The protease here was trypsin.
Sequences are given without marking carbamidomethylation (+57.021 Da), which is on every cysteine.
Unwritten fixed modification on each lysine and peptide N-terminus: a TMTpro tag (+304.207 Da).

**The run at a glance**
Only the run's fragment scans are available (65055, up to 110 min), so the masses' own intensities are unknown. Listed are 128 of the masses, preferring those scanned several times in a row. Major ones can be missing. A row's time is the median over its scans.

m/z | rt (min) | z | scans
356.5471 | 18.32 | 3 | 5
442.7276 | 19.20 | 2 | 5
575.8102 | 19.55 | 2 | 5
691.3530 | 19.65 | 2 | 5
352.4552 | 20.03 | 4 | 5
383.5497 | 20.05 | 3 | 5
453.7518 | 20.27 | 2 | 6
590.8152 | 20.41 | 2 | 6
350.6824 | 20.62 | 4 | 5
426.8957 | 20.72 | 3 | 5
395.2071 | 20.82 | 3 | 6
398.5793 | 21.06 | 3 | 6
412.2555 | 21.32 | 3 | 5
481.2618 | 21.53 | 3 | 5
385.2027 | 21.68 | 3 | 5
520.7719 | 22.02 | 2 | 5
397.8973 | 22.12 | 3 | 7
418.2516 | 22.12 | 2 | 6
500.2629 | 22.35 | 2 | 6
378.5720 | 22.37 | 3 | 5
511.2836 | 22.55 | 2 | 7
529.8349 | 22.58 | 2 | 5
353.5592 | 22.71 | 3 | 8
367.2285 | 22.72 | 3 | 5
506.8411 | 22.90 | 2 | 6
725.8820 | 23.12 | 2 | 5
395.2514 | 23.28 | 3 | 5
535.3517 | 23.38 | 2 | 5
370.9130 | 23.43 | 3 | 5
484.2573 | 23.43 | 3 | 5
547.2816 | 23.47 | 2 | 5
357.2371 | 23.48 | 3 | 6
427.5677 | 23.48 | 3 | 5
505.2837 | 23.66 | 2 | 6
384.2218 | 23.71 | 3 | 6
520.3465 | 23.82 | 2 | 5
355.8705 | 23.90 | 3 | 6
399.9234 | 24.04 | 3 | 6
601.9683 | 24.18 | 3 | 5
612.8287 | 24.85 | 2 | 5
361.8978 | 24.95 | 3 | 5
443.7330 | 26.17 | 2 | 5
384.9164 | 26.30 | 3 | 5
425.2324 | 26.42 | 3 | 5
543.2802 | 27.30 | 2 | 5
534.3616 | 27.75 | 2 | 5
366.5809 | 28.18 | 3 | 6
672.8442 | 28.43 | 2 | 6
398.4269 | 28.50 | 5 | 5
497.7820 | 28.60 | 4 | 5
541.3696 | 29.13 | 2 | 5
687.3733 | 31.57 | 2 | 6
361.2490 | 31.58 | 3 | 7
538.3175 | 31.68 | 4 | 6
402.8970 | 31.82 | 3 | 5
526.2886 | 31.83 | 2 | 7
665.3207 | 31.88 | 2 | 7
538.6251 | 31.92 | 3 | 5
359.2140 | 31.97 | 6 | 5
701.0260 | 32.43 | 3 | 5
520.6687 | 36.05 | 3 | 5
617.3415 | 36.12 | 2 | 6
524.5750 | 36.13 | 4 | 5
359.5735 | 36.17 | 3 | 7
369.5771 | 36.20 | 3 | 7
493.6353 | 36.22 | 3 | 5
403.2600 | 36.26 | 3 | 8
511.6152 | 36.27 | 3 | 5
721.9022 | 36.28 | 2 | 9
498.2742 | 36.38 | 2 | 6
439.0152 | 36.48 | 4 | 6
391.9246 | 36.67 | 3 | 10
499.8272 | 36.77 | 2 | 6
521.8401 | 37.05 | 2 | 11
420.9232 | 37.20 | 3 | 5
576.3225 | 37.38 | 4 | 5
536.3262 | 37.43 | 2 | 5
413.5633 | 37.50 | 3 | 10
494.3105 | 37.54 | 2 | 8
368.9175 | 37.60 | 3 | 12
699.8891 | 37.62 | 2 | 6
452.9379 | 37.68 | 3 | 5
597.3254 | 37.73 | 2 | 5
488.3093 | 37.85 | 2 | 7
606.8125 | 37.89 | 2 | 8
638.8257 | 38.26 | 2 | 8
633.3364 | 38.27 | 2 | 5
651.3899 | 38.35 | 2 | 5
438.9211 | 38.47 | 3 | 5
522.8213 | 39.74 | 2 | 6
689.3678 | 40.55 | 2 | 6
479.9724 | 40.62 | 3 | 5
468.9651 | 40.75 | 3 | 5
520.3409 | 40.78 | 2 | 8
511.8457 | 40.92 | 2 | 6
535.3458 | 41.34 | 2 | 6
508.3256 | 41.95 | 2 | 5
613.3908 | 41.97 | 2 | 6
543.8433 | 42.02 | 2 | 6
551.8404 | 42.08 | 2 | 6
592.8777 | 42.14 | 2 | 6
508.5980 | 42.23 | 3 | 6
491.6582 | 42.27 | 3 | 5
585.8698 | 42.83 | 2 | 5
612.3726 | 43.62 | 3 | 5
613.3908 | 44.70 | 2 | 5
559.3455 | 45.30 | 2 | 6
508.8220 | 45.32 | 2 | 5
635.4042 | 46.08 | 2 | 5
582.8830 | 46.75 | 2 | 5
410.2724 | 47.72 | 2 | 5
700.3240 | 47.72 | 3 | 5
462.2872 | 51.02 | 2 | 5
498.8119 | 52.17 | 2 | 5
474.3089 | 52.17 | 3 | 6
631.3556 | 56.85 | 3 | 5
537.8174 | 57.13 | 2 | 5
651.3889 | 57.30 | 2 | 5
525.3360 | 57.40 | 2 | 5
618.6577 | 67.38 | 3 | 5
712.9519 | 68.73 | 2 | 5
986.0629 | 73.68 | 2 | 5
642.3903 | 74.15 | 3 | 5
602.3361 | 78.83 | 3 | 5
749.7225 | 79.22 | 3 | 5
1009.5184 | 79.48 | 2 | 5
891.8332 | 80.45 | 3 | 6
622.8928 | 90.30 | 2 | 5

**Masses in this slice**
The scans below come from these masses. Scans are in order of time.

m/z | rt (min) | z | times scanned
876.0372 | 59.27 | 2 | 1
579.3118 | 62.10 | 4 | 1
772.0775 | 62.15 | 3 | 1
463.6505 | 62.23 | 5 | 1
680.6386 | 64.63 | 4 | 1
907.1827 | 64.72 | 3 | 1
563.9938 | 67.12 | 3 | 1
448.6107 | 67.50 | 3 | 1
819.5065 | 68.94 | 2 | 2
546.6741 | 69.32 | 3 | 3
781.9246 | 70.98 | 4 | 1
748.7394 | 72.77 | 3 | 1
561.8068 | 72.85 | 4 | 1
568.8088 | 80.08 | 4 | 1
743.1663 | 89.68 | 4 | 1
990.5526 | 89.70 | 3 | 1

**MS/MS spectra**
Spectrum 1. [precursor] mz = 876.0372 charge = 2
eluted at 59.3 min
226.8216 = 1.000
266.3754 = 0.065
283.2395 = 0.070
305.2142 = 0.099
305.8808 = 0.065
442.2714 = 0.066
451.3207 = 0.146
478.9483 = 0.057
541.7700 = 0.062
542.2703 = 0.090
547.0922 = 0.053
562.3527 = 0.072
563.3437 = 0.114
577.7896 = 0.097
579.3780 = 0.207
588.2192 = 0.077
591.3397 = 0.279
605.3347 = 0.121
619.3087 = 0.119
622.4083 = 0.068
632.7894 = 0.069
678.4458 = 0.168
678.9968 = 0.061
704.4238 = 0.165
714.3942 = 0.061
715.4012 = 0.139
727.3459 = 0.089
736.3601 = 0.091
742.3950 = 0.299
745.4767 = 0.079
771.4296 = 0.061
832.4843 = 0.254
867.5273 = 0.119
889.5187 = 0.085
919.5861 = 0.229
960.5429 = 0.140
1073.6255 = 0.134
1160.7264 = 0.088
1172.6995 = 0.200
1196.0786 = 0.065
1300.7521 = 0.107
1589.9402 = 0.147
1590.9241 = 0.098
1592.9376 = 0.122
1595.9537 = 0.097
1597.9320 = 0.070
Peaks accounted for: 451.3207 -> y1+, 579.3780 -> y2+, 678.4458 -> y3+, 919.5861 -> y6+, 1160.7264 -> y8+, 591.3397 -> b3+, 704.4238 -> b4+, 832.4843 -> b5+, 960.5429 -> b7+, 1073.6255 -> b8+, 1172.6995 -> b9+, 1300.7521 -> b10+, 562.3527 -> y2-NH3+, 563.3437 -> a3+, 867.5273 -> p-NH3++, 305.2142 -> cleaved tag
Assignment: SAQLQGALVQK
Match probability: 0.99

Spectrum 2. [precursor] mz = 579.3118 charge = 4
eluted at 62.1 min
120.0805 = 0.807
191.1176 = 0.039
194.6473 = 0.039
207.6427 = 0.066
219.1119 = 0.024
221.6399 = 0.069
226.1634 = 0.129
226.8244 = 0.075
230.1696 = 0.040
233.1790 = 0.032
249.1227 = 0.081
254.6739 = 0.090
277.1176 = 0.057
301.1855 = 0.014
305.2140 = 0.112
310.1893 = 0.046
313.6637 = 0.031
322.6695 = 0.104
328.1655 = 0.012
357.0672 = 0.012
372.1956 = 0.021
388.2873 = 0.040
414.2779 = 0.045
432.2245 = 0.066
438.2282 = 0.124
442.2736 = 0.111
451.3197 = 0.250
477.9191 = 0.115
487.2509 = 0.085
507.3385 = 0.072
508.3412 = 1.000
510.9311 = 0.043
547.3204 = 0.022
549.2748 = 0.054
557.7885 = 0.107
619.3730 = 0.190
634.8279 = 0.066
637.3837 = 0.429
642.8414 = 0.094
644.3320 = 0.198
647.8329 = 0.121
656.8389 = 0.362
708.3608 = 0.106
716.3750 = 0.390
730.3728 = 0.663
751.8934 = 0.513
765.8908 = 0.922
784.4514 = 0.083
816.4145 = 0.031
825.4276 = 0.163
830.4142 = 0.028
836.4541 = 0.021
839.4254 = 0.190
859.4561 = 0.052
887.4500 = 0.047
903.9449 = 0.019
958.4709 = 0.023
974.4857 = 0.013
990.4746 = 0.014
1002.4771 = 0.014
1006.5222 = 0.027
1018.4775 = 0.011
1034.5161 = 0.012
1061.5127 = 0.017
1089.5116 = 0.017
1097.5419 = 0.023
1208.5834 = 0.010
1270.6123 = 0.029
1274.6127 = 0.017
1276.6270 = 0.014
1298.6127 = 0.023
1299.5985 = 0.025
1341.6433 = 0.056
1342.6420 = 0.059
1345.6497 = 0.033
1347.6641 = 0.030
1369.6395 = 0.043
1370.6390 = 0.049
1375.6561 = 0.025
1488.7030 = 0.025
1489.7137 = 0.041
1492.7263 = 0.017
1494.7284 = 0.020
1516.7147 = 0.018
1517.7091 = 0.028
Peaks accounted for: 451.3197 -> y1+, 226.1634 -> y1++, 508.3412 -> y2+, 254.6739 -> y2++, 637.3837 -> y3+, 784.4514 -> y4+, 442.2736 -> b1+, 221.6399 -> b1++, 644.3320 -> b3+, 322.6695 -> b3++, 830.4142 -> b4+, 958.4709 -> b5+, 557.7885 -> b6++, 372.1956 -> b6+++, 656.8389 -> b8++, 438.2282 -> b8+++, 730.3728 -> b9++, 487.2509 -> b9+++, 765.8908 -> b10++, 510.9311 -> b10+++, 839.4254 -> b11++, 903.9449 -> b12++, 619.3730 -> y3-H2O+, 310.1893 -> y3-H2O++, 313.6637 -> b3-H2O++, 1097.5419 -> b6-NH3+, 549.2748 -> b6-NH3++, 647.8329 -> b8-H2O++, 414.2779 -> a1+, 191.1176 -> int(FA-CO), 219.1119 -> int(FA), 249.1227 -> int(TF), 277.1176 -> int(FE), 120.0805 -> F immonium, 305.2140 -> cleaved tag
Assignment: HSDWQRPTFAFEGK
Match probability: 0.99

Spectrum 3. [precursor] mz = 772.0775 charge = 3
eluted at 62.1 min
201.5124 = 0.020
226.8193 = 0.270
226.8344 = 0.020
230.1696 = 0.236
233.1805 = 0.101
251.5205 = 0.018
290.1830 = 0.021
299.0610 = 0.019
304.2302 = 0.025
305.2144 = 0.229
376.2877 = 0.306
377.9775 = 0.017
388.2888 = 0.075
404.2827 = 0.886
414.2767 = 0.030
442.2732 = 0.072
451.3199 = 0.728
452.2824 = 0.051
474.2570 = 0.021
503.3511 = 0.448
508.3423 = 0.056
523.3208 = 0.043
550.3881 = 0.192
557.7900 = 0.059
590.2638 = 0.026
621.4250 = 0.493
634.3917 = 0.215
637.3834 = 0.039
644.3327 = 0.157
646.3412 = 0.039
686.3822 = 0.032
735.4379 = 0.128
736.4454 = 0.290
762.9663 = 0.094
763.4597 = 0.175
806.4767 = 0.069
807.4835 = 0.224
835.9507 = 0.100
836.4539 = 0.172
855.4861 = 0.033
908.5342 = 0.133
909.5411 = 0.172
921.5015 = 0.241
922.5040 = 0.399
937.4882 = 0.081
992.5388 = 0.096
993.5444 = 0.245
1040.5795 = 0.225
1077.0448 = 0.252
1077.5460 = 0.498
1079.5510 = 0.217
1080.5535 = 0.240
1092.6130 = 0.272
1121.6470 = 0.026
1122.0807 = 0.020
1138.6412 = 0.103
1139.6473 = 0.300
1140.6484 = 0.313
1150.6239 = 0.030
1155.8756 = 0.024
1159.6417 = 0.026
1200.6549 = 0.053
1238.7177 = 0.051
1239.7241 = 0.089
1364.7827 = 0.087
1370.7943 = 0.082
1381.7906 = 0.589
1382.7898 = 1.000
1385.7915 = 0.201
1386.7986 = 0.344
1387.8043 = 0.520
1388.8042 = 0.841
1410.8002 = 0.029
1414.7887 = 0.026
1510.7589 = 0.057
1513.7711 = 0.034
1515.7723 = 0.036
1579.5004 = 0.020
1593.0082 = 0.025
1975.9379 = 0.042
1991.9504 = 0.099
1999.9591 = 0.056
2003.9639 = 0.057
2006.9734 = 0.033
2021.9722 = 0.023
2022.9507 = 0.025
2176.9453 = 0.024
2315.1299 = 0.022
The same neutral mass as scan 2, in a different charge state and at about the same time. Recurring here: scan 2's b1+, b3+, b6++, y1+, y2+ and y3+.
Peaks accounted for: 451.3199 -> y1+, 508.3423 -> y2+, 637.3834 -> y3+, 855.4861 -> y5+, 1200.6549 -> y8+, 835.9507 -> y11++, 442.2732 -> b1+, 644.3327 -> b3+, 557.7900 -> b6++, 414.2767 -> a1+, 305.2144 -> cleaved tag, 836.4539 -> y11++ iso1
Assignment: HSDWQRPTFAFEGK
Match probability: 0.90
Likely interfering peptide: VVMTADAVK, charge 2, m/z 771.46; its peaks: 503.3511 -> b2+, 550.3881 -> y2+, 621.4250 -> y3+, 634.3917 -> b3+, 735.4379 -> b4+, 806.4767 -> b5+, 807.4835 -> y5+, 908.5342 -> y6+, 921.5015 -> b6+, 992.5388 -> b7+, 1138.6412 -> y8+

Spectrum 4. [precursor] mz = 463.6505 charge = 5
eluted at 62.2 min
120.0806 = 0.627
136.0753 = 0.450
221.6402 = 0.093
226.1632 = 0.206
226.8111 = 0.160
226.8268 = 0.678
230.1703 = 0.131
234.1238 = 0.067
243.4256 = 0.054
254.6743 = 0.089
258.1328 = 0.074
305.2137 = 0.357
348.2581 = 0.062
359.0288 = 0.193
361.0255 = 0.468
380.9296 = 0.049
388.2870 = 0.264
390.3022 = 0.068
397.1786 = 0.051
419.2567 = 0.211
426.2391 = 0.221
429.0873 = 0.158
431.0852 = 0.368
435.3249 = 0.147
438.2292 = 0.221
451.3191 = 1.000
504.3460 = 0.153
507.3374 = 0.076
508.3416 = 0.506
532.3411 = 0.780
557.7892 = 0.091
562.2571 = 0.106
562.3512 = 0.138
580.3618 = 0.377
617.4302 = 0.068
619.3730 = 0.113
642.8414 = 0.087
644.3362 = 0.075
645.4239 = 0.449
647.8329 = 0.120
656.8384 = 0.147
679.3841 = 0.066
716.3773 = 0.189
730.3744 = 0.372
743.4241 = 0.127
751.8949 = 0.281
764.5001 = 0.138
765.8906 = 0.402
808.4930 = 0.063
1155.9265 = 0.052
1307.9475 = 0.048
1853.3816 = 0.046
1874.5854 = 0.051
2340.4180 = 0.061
The same neutral mass as scan 2, at another charge and at about the same time. Recurring here: scan 2's b8++, b8+++, b9++, b10++, y1+, y1++, y2+ and y2++.
Peaks accounted for: 451.3191 -> y1+, 226.1632 -> y1++, 508.3416 -> y2+, 254.6743 -> y2++, 221.6402 -> b1++, 644.3362 -> b3+, 557.7892 -> b6++, 656.8384 -> b8++, 438.2292 -> b8+++, 730.3744 -> b9++, 765.8906 -> b10++, 619.3730 -> y3-H2O+, 647.8329 -> b8-H2O++, 120.0806 -> F immonium, 305.2137 -> cleaved tag
Assignment: HSDWQRPTFAFEGK
Match probability: 0.99

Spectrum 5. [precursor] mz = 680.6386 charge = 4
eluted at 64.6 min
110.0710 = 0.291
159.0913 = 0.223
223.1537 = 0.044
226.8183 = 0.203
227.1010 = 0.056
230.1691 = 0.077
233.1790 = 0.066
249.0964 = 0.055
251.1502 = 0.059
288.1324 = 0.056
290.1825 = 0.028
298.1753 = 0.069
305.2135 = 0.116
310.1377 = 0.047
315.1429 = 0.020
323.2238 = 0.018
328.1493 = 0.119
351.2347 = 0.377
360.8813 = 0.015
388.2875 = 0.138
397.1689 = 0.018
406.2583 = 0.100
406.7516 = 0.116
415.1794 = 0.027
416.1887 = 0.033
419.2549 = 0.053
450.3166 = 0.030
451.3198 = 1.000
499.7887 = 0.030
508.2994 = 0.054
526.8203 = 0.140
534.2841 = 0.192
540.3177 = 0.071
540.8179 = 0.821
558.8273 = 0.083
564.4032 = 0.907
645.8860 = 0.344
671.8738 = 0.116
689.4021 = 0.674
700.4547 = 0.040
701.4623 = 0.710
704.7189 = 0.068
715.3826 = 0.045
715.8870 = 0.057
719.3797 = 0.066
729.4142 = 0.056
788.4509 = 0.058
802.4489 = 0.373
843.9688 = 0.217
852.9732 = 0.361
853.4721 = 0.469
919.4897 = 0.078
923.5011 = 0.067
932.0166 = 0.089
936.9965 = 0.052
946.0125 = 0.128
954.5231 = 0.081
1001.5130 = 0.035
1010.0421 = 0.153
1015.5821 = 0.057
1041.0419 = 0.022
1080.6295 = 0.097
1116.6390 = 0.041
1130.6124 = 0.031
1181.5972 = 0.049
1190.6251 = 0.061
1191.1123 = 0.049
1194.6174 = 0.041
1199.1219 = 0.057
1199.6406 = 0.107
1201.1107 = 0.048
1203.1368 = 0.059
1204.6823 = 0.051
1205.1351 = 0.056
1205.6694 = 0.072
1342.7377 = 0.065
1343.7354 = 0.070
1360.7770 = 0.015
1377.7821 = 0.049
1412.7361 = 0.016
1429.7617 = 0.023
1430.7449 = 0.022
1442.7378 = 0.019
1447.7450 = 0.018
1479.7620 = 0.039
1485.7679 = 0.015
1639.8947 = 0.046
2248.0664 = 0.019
Peaks accounted for: 451.3198 -> y1+, 564.4032 -> y2+, 701.4623 -> y3+, 351.2347 -> y3++, 508.2994 -> y5++, 1116.6390 -> y6+, 558.8273 -> y6++, 1342.7377 -> y8+, 671.8738 -> y8++, 1429.7617 -> y9+, 419.2549 -> b1+, 534.2841 -> b2+, 1080.6295 -> b4+, 540.8179 -> b4++, 645.8860 -> b6++, 689.4021 -> b7++, 802.4489 -> b9++, 852.9732 -> b10++, 946.0125 -> b11++, 1010.0421 -> b12++, 719.3797 -> b13+++, 406.7516 -> y4-NH3++, 499.7887 -> y5-NH3++, 1412.7361 -> y9-NH3+, 1360.7770 -> b7-NH3+, 843.9688 -> b10-H2O++, 223.1537 -> int(HL-CO), 227.1010 -> int(PE), 251.1502 -> int(HL), 288.1324 -> int(TW), 298.1753 -> int(PLS), 310.1377 -> int(PET-H2O), 315.1429 -> int(WQ), 328.1493 -> int(PET), 415.1794 -> int(SPET), 416.1887 -> int(TWQ), 110.0710 -> H immonium, 159.0913 -> W immonium, 305.2135 -> cleaved tag, 853.4721 -> b10++ iso1, 1343.7354 -> y8+ iso1
Assignment: NDNKPLSPETWQHLK
Match probability: 0.99

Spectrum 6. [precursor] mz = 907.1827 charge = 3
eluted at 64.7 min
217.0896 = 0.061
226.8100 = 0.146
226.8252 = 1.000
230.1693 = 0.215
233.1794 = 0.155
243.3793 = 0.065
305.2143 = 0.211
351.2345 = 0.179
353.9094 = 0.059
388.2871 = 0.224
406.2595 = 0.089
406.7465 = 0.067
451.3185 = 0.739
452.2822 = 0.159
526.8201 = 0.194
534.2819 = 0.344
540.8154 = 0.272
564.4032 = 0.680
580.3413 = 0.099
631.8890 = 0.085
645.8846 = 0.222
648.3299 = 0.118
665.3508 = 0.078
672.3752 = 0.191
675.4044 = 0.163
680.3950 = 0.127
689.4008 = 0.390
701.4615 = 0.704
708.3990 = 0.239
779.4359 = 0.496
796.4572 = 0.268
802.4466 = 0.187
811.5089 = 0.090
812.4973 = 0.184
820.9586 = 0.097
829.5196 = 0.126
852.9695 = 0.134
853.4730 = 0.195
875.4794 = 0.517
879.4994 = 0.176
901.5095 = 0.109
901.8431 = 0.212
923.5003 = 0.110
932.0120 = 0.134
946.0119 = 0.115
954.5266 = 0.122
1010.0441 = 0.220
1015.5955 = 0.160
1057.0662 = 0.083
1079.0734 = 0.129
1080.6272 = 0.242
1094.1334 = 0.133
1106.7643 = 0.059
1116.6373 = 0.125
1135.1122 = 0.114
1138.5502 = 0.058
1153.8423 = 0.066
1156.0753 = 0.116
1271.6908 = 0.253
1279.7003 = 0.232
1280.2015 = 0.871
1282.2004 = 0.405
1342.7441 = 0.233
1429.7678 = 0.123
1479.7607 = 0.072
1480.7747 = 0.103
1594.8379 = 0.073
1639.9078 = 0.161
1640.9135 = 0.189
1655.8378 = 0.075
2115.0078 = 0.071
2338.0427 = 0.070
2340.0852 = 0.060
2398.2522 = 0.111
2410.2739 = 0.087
Same neutral mass as scan 5, at another charge and at about the same time. Shared peaks include scan 5's b12++, y1+, y2+, y3+, y3++, y6+, y8+ and y9+.
Peaks accounted for: 451.3185 -> y1+, 564.4032 -> y2+, 701.4615 -> y3+, 351.2345 -> y3++, 829.5196 -> y4+, 1015.5955 -> y5+, 1116.6373 -> y6+, 1342.7441 -> y8+, 1429.7678 -> y9+, 1639.9078 -> y11+, 534.2819 -> b2+, 648.3299 -> b3+, 1080.6272 -> b4+, 540.8154 -> b4++, 645.8846 -> b6++, 689.4008 -> b7++, 802.4466 -> b9++, 852.9695 -> b10++, 946.0119 -> b11++, 1010.0441 -> b12++, 1135.1122 -> b14++, 811.5089 -> y4-H2O+, 812.4973 -> y4-NH3+, 406.7465 -> y4-NH3++, 580.3413 -> b5-H2O++, 680.3950 -> b7-H2O++, 901.5095 -> p-NH3+++, 305.2143 -> cleaved tag, 853.4730 -> b10++ iso1, 901.8431 -> p-NH3+++ iso1, 1640.9135 -> y11+ iso1
Assignment: NDNKPLSPETWQHLK
Match probability: 0.99

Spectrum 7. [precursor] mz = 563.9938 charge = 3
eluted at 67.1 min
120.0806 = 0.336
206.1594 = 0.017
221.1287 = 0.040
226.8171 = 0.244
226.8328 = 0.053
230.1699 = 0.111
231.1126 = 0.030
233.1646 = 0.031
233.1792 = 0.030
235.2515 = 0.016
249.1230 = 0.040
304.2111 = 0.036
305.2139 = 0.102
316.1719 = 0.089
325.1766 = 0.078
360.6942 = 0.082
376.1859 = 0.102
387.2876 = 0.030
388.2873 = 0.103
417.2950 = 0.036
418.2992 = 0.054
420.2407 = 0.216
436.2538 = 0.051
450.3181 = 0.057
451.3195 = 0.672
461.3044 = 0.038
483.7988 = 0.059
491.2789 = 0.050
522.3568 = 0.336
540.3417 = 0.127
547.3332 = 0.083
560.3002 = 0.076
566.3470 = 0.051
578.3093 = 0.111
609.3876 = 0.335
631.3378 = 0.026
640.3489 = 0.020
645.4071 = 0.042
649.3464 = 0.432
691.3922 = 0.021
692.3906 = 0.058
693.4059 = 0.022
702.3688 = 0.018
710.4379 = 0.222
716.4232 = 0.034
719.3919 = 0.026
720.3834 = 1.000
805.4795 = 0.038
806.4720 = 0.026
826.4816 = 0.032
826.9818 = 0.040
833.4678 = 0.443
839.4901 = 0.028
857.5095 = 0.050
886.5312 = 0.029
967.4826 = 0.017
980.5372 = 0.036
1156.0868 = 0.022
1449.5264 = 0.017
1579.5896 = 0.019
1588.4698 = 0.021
Peaks accounted for: 451.3195 -> y1+, 522.3568 -> y2+, 609.3876 -> y3+, 710.4379 -> y4+, 857.5095 -> y5+, 420.2407 -> b1+, 491.2789 -> b2+, 578.3093 -> b3+, 649.3464 -> b4+, 720.3834 -> b5+, 833.4678 -> b6+, 980.5372 -> b7+, 693.4059 -> y4-NH3+, 839.4901 -> y5-H2O+, 560.3002 -> b3-H2O+, 631.3378 -> b4-H2O+, 702.3688 -> b5-H2O+, 692.3906 -> a5+, 221.1287 -> int(FT-CO), 231.1126 -> int(FT-H2O), 249.1230 -> int(FT), 120.0806 -> F immonium, 305.2139 -> cleaved tag
Assignment: N(deam)ASAALFTSAK
Match probability: 0.99

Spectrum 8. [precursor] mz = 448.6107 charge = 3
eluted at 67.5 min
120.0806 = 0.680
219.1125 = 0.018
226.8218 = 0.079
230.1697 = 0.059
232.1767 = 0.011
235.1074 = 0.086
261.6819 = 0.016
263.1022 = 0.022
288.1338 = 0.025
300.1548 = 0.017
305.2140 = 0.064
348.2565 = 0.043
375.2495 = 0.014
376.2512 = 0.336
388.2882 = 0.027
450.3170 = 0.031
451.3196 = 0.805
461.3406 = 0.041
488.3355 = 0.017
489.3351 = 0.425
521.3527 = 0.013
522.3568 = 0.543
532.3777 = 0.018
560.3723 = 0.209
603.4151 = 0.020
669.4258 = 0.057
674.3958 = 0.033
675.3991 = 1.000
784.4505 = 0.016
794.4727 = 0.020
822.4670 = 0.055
Peaks accounted for: 451.3196 -> y1+, 522.3568 -> y2+, 261.6819 -> y2++, 669.4258 -> y3+, 784.4505 -> y4+, 376.2512 -> b1+, 489.3351 -> b2+, 560.3723 -> b3+, 675.3991 -> b4+, 822.4670 -> b5+, 348.2565 -> a1+, 461.3406 -> a2+, 532.3777 -> a3+, 794.4727 -> a5+, 219.1125 -> int(FA), 235.1074 -> int(DF-CO), 263.1022 -> int(DF), 300.1548 -> int(LAD), 120.0806 -> F immonium, 305.2140 -> cleaved tag
Assignment: ALADFAK
Match probability: 0.98

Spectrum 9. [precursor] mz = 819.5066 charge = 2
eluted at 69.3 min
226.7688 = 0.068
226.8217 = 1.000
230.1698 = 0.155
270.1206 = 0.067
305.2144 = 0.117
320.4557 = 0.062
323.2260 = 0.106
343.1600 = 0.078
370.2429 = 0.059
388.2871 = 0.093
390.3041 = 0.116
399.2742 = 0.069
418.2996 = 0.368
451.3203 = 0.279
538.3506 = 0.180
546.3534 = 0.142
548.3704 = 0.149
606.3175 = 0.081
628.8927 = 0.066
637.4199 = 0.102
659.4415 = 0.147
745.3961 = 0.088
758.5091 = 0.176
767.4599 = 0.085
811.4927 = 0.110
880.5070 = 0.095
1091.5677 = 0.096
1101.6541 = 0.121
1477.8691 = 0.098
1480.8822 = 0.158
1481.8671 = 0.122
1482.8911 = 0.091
Peaks accounted for: 451.3203 -> y1+, 538.3506 -> y2+, 637.4199 -> y3+, 880.5070 -> y5+, 418.2996 -> b1+, 546.3534 -> b2+, 659.4415 -> b3+, 758.5091 -> b4+, 390.3041 -> a1+, 343.1600 -> int(VNE), 305.2144 -> cleaved tag
Assignment: IQLVNEVSK
Match probability: 0.99

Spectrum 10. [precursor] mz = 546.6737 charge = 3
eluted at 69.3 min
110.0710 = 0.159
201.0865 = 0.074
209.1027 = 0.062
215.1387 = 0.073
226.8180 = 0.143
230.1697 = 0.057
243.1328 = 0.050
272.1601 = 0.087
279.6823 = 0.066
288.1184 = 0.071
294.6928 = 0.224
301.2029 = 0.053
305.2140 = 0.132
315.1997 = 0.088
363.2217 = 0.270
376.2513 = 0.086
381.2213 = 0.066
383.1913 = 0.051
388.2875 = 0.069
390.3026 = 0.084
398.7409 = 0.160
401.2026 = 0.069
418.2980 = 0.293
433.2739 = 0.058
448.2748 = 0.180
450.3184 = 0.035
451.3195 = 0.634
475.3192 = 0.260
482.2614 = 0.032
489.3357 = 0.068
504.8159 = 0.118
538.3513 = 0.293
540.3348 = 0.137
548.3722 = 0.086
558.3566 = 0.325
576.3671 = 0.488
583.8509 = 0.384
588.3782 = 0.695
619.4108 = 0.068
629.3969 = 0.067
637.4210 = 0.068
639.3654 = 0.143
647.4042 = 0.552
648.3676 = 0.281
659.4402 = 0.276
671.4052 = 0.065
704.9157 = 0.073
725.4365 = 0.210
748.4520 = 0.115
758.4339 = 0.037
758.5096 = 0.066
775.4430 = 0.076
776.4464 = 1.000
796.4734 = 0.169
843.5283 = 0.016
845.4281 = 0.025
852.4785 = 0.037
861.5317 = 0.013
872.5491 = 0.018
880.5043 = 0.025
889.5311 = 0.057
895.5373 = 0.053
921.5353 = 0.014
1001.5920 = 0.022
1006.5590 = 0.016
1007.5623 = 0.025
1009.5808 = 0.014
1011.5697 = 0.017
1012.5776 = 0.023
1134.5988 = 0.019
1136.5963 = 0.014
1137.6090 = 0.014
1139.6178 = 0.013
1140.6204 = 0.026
Same neutral mass as scan 9, at another charge and at about the same time. The peaks in common include that scan's b1+, b3+, b4+, y1+, y2+, y3+ and y5+.
Peaks accounted for: 451.3195 -> y1+, 538.3513 -> y2+, 637.4210 -> y3+, 880.5043 -> y5+, 418.2980 -> b1+, 659.4402 -> b3+, 758.5096 -> b4+, 872.5491 -> b5+, 1001.5920 -> b6+, 619.4108 -> y3-H2O+, 748.4520 -> y4-H2O+, 390.3026 -> a1+, 305.2140 -> cleaved tag
Assignment: IQLVNEVSK
Match probability: 0.99
Likely interfering peptide: LGTAEIESALVAHHK, charge 4, m/z 546.82; its peaks: 475.3192 -> b2+, 576.3671 -> b3+, 588.3782 -> y2+, 647.4042 -> b4+, 725.4365 -> y3+, 776.4464 -> b5+, 796.4734 -> y4+, 889.5311 -> b6+, 895.5373 -> y5+

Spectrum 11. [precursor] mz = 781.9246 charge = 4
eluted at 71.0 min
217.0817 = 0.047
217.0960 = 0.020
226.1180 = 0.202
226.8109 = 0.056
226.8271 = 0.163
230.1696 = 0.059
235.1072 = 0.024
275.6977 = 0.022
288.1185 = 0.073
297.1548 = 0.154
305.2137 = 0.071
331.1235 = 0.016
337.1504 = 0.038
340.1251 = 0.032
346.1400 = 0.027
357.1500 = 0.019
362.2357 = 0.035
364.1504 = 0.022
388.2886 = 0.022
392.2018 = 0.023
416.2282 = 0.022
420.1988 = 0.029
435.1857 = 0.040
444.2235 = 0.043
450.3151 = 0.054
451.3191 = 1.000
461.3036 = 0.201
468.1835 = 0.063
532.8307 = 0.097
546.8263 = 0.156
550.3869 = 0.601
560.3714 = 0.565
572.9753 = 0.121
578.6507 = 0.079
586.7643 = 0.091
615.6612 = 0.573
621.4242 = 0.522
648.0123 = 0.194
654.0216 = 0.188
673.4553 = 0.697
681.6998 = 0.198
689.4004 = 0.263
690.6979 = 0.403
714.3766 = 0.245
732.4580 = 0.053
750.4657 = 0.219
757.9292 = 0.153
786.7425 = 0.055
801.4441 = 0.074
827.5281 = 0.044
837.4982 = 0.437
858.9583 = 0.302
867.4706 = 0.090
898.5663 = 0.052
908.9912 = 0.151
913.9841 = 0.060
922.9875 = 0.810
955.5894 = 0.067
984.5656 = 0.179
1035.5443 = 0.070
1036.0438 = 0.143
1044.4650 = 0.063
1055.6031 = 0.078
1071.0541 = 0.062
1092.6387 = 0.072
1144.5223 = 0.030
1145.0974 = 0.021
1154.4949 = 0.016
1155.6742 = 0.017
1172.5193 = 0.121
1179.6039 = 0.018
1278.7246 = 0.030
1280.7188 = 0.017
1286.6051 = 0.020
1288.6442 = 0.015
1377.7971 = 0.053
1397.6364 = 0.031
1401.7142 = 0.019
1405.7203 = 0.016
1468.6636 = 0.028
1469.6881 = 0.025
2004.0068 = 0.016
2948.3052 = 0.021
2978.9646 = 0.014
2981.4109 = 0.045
Peaks accounted for: 451.3191 -> y1+, 550.3869 -> y2+, 275.6977 -> y2++, 621.4242 -> y3+, 750.4657 -> y4+, 837.4982 -> y5+, 984.5656 -> y6+, 1055.6031 -> y7+, 1280.7188 -> y9+, 362.2357 -> b1+, 461.3036 -> b2+, 560.3714 -> b3+, 673.4553 -> b4+, 827.5281 -> b6+, 898.5663 -> b7+, 955.5894 -> b8+, 1092.6387 -> b9+, 546.8263 -> b9++, 1278.7246 -> b10+, 1377.7971 -> b11+, 689.4004 -> b11++, 757.9292 -> b12++, 801.4441 -> b13++, 858.9583 -> b14++, 572.9753 -> b14+++, 922.9875 -> b15++, 615.6612 -> b15+++, 648.0123 -> b16+++, 1035.5443 -> b17++, 690.6979 -> b17+++, 1071.0541 -> b18++, 714.3766 -> b18+++, 732.4580 -> y4-H2O+, 913.9841 -> b15-H2O++, 1179.6039 -> b20-NH3++, 217.0817 -> int(SE), 217.0960 -> int(FS-H2O), 226.1180 -> int(QP), 235.1072 -> int(FS), 288.1185 -> int(SEA), 297.1548 -> int(PQA), 331.1235 -> int(SDQ), 340.1251 -> int(HSD), 346.1400 -> int(FSE-H2O), 364.1504 -> int(FSE), 420.1988 -> int(PGAGH), 435.1857 -> int(AFSE), 444.2235 -> int(PQAF), 468.1835 -> int(HSDQ), 305.2137 -> cleaved tag, 1036.0438 -> b17++ iso1
Assignment: GVVIPGAGHWVHSDQPQAFSEAVK
Match probability: 0.99

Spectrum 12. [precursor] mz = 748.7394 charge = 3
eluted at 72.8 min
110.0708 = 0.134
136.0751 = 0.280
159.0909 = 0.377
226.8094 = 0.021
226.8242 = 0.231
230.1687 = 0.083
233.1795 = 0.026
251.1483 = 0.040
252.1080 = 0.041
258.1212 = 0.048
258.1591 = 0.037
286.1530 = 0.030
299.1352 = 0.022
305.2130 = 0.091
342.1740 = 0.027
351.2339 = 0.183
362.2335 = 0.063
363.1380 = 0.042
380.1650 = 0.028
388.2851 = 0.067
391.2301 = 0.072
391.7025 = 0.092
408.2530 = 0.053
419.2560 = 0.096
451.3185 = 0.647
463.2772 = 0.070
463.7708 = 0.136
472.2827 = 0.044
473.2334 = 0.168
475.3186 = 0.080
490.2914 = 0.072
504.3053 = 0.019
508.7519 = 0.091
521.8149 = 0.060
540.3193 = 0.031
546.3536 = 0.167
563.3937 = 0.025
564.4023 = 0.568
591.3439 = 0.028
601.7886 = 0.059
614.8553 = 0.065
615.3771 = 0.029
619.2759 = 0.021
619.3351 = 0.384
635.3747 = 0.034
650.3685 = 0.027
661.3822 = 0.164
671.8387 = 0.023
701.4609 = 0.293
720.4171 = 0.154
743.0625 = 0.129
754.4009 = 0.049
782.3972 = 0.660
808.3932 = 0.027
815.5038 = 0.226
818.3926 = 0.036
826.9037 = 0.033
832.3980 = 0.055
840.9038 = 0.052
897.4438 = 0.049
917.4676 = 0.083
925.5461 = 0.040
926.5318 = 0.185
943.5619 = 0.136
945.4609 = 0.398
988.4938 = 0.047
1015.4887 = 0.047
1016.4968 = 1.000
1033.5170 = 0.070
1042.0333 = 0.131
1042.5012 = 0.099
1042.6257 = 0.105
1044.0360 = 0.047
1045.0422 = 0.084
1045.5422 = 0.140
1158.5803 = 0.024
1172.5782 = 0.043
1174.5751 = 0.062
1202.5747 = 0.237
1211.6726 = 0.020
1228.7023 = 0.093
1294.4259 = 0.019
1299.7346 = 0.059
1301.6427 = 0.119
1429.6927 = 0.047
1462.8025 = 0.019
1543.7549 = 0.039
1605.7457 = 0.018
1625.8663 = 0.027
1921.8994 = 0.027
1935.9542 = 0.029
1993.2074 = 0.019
Peaks accounted for: 451.3185 -> y1+, 564.4023 -> y2+, 701.4609 -> y3+, 351.2339 -> y3++, 815.5038 -> y4+, 408.2530 -> y4++, 943.5619 -> y5+, 472.2827 -> y5++, 1042.6257 -> y6+, 521.8149 -> y6++, 1228.7023 -> y7+, 614.8553 -> y7++, 1299.7346 -> y8+, 650.3685 -> y8++, 1462.8025 -> y9+, 1625.8663 -> y10+, 419.2560 -> b1+, 490.2914 -> b2+, 619.3351 -> b3+, 782.3972 -> b4+, 945.4609 -> b5+, 1016.4968 -> b6+, 1202.5747 -> b7+, 1301.6427 -> b8+, 1429.6927 -> b9+, 1543.7549 -> b10+, 840.9038 -> b11++, 897.4438 -> b12++, 926.5318 -> y5-NH3+, 463.7708 -> y5-NH3++, 1211.6726 -> y7-NH3+, 832.3980 -> b11-NH3++, 591.3439 -> a3+, 754.4009 -> a4+, 917.4676 -> a5+, 1174.5751 -> a7+, 743.0625 -> p-NH3+++, 251.1483 -> int(HL), 252.1080 -> int(NH), 258.1212 -> int(AW), 258.1591 -> int(WV-CO), 286.1530 -> int(WV), 342.1740 -> int(VQN), 380.1650 -> int(QNH), 110.0708 -> H immonium, 136.0751 -> Y immonium, 159.0909 -> W immonium, 305.2130 -> cleaved tag
Assignment: NAEYYAWVQNHLK
Match probability: 0.99

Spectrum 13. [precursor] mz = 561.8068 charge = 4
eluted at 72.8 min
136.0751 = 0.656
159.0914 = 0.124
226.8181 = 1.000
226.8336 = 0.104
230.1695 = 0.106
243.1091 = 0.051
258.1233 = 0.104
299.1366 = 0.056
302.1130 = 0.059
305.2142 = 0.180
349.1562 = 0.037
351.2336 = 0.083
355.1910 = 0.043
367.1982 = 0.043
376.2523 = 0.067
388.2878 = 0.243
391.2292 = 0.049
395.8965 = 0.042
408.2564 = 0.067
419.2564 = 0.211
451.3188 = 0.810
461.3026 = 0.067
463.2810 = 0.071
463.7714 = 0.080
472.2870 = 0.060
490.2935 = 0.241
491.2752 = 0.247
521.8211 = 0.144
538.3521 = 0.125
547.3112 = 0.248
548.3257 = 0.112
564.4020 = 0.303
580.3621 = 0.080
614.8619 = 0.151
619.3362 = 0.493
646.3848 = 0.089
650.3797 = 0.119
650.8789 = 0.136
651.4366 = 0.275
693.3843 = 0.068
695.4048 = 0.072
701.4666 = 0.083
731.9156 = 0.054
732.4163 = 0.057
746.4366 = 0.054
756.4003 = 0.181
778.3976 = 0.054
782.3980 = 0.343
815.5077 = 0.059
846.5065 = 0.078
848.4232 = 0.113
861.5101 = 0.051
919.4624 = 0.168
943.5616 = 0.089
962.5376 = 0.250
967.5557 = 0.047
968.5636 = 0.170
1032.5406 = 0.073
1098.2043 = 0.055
The same neutral mass as scan 12, at another charge and at about the same time. Shared peaks include that scan's y3++, y4+, y4++, y5+, y5++, y6++, y7++ and y8++.
Peaks accounted for: 451.3188 -> y1+, 564.4020 -> y2+, 701.4666 -> y3+, 351.2336 -> y3++, 815.5077 -> y4+, 408.2564 -> y4++, 943.5616 -> y5+, 472.2870 -> y5++, 521.8211 -> y6++, 614.8619 -> y7++, 650.3797 -> y8++, 731.9156 -> y9++, 419.2564 -> b1+, 490.2935 -> b2+, 619.3362 -> b3+, 782.3980 -> b4+, 463.7714 -> y5-NH3++, 243.1091 -> int(QN), 258.1233 -> int(AW), 136.0751 -> Y immonium, 159.0914 -> W immonium, 305.2142 -> cleaved tag, 650.8789 -> y8++ iso1, 732.4163 -> y9++ iso1
Assignment: NAEYYAWVQNHLK
Match probability: 0.99

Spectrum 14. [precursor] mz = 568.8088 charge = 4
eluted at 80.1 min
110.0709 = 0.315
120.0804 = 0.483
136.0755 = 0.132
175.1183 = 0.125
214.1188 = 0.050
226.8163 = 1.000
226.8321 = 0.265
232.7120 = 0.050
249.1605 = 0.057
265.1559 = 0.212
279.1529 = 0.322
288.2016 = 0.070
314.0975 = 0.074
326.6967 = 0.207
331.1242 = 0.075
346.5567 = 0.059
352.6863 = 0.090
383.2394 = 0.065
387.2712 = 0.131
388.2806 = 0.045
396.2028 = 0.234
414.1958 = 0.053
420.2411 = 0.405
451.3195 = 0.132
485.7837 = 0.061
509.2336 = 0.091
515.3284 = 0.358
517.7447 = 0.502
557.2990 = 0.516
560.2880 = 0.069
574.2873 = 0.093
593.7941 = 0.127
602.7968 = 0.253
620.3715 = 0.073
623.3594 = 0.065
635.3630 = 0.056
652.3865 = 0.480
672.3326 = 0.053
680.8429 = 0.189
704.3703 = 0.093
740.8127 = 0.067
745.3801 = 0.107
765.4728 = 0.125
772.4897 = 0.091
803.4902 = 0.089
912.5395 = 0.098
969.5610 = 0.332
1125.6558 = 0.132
Peaks accounted for: 175.1183 -> y1+, 288.2016 -> y2+, 387.2712 -> y3+, 515.3284 -> y4+, 652.3865 -> y5+, 326.6967 -> y5++, 765.4728 -> y6+, 383.2394 -> y6++, 912.5395 -> y7+, 969.5610 -> y8+, 1125.6558 -> y10+, 420.2411 -> b1+, 557.2990 -> b2+, 279.1529 -> b2++, 704.3703 -> b3+, 352.6863 -> b3++, 396.2028 -> b4++, 517.7447 -> b6++, 574.2873 -> b7++, 602.7968 -> b8++, 680.8429 -> b10++, 635.3630 -> y5-NH3+, 509.2336 -> b6-NH3++, 593.7941 -> b8-H2O++, 672.3326 -> b10-NH3++, 214.1188 -> int(GVG), 331.1242 -> int(SQD), 414.1958 -> int(QDLG), 110.0709 -> H immonium, 120.0804 -> F immonium
Assignment: DHFSQDLGVGFIHQVLR
Match probability: 0.99

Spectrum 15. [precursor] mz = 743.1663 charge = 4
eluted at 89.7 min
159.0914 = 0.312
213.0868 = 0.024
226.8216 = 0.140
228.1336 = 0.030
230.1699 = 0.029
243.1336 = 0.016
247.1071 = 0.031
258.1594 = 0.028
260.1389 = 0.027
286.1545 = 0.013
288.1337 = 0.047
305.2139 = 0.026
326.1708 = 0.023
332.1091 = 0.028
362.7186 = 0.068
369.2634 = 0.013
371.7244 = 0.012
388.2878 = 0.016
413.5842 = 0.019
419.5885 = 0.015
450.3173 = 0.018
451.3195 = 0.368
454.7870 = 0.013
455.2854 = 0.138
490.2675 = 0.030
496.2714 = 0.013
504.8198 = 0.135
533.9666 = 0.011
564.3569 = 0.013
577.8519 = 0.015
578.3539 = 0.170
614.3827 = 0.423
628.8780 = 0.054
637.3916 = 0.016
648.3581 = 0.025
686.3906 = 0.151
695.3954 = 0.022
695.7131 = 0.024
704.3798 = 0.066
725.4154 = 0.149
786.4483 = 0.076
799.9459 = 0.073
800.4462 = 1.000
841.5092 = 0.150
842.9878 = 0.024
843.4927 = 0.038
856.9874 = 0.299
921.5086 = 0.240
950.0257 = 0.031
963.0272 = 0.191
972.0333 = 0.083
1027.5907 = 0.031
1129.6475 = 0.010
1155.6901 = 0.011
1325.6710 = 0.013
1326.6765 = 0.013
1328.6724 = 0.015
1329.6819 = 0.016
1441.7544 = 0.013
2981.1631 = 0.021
Peaks accounted for: 451.3195 -> y1+, 614.3827 -> y2+, 371.7244 -> y3++, 841.5092 -> y4+, 1027.5907 -> y5+, 799.9459 -> y10++, 369.2634 -> b1++, 455.2854 -> b3++, 504.8198 -> b4++, 1155.6901 -> b5+, 578.3539 -> b5++, 628.8780 -> b6++, 686.3906 -> b7++, 800.4462 -> b9++, 856.9874 -> b10++, 921.5086 -> b11++, 972.0333 -> b12++, 725.4154 -> y3-NH3+, 963.0272 -> b12-H2O++, 228.1336 -> int(VQ), 243.1336 -> int(IE), 258.1594 -> int(WV-CO), 260.1389 -> int(TW-CO), 286.1545 -> int(WV), 288.1337 -> int(TW), 332.1091 -> int(TDD), 159.0914 -> W immonium, 305.2139 -> cleaved tag
Assignment: KGDVFTDDLIETWVQYK
Match probability: 0.99

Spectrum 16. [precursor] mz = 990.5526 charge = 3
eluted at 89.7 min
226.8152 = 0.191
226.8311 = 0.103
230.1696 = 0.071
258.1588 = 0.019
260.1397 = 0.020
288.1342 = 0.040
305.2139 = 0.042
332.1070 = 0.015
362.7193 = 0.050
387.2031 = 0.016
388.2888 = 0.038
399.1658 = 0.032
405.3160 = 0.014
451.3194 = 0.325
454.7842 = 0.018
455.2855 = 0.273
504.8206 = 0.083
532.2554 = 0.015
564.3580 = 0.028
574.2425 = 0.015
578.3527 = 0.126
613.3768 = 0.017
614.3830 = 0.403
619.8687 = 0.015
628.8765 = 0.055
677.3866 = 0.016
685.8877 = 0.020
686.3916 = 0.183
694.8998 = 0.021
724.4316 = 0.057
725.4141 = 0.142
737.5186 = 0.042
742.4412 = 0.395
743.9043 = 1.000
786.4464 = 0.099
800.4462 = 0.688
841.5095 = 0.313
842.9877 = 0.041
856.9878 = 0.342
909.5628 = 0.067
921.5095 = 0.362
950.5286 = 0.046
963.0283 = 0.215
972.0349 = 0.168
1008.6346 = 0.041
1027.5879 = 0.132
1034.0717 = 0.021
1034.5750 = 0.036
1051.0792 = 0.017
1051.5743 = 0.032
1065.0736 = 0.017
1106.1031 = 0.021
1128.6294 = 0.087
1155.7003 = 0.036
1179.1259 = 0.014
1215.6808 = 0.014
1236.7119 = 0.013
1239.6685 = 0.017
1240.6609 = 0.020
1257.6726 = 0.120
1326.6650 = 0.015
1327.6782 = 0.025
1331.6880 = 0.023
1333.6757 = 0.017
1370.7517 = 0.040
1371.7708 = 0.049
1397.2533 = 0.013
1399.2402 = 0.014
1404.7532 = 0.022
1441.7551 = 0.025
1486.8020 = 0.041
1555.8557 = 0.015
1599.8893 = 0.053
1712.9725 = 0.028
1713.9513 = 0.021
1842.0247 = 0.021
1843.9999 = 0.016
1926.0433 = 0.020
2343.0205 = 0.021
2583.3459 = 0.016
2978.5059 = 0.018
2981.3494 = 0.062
Same neutral mass as scan 15, in a different charge state and at about the same time. Recurring here: scan 15's b9++, b10++, b11++, b12++, y1+, y2+, y4+ and y5+.
Peaks accounted for: 451.3194 -> y1+, 614.3830 -> y2+, 742.4412 -> y3+, 841.5095 -> y4+, 1027.5879 -> y5+, 1128.6294 -> y6+, 1257.6726 -> y7+, 1370.7517 -> y8+, 685.8877 -> y8++, 737.5186 -> b1+, 909.5628 -> b3+, 455.2855 -> b3++, 1008.6346 -> b4+, 504.8206 -> b4++, 1155.7003 -> b5+, 578.3527 -> b5++, 628.8765 -> b6++, 1371.7708 -> b7+, 686.3916 -> b7++, 1486.8020 -> b8+, 743.9043 -> b8++, 1599.8893 -> b9+, 800.4462 -> b9++, 1712.9725 -> b10+, 856.9878 -> b10++, 1842.0247 -> b11+, 921.5095 -> b11++, 972.0349 -> b12++, 1065.0736 -> b13++, 724.4316 -> y3-H2O+, 725.4141 -> y3-NH3+, 1239.6685 -> y7-H2O+, 1240.6609 -> y7-NH3+, 619.8687 -> b6-H2O++, 677.3866 -> b7-H2O++, 1926.0433 -> b12-NH3+, 963.0283 -> b12-H2O++, 1106.1031 -> b14-NH3++, 260.1397 -> int(TW-CO), 288.1342 -> int(TW), 332.1070 -> int(TDD), 387.2031 -> int(TWV), 305.2139 -> cleaved tag
Assignment: KGDVFTDDLIETWVQYK
Match probability: 0.99

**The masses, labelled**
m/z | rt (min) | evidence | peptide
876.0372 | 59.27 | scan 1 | SAQLQGALVQK
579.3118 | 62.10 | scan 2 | HSDWQRPTFAFEGK
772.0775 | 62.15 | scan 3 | HSDWQRPTFAFEGK
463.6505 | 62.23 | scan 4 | HSDWQRPTFAFEGK
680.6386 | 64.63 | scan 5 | NDNKPLSPETWQHLK
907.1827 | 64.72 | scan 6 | NDNKPLSPETWQHLK
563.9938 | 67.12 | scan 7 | N(deam)ASAALFTSAK
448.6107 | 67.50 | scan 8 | ALADFAK
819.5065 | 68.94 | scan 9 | IQLVNEVSK
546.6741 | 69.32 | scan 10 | IQLVNEVSK
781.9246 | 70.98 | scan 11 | GVVIPGAGHWVHSDQPQAFSEAVK
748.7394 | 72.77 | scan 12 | NAEYYAWVQNHLK
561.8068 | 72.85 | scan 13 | NAEYYAWVQNHLK
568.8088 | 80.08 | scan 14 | DHFSQDLGVGFIHQVLR
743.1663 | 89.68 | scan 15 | KGDVFTDDLIETWVQYK
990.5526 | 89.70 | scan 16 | KGDVFTDDLIETWVQYK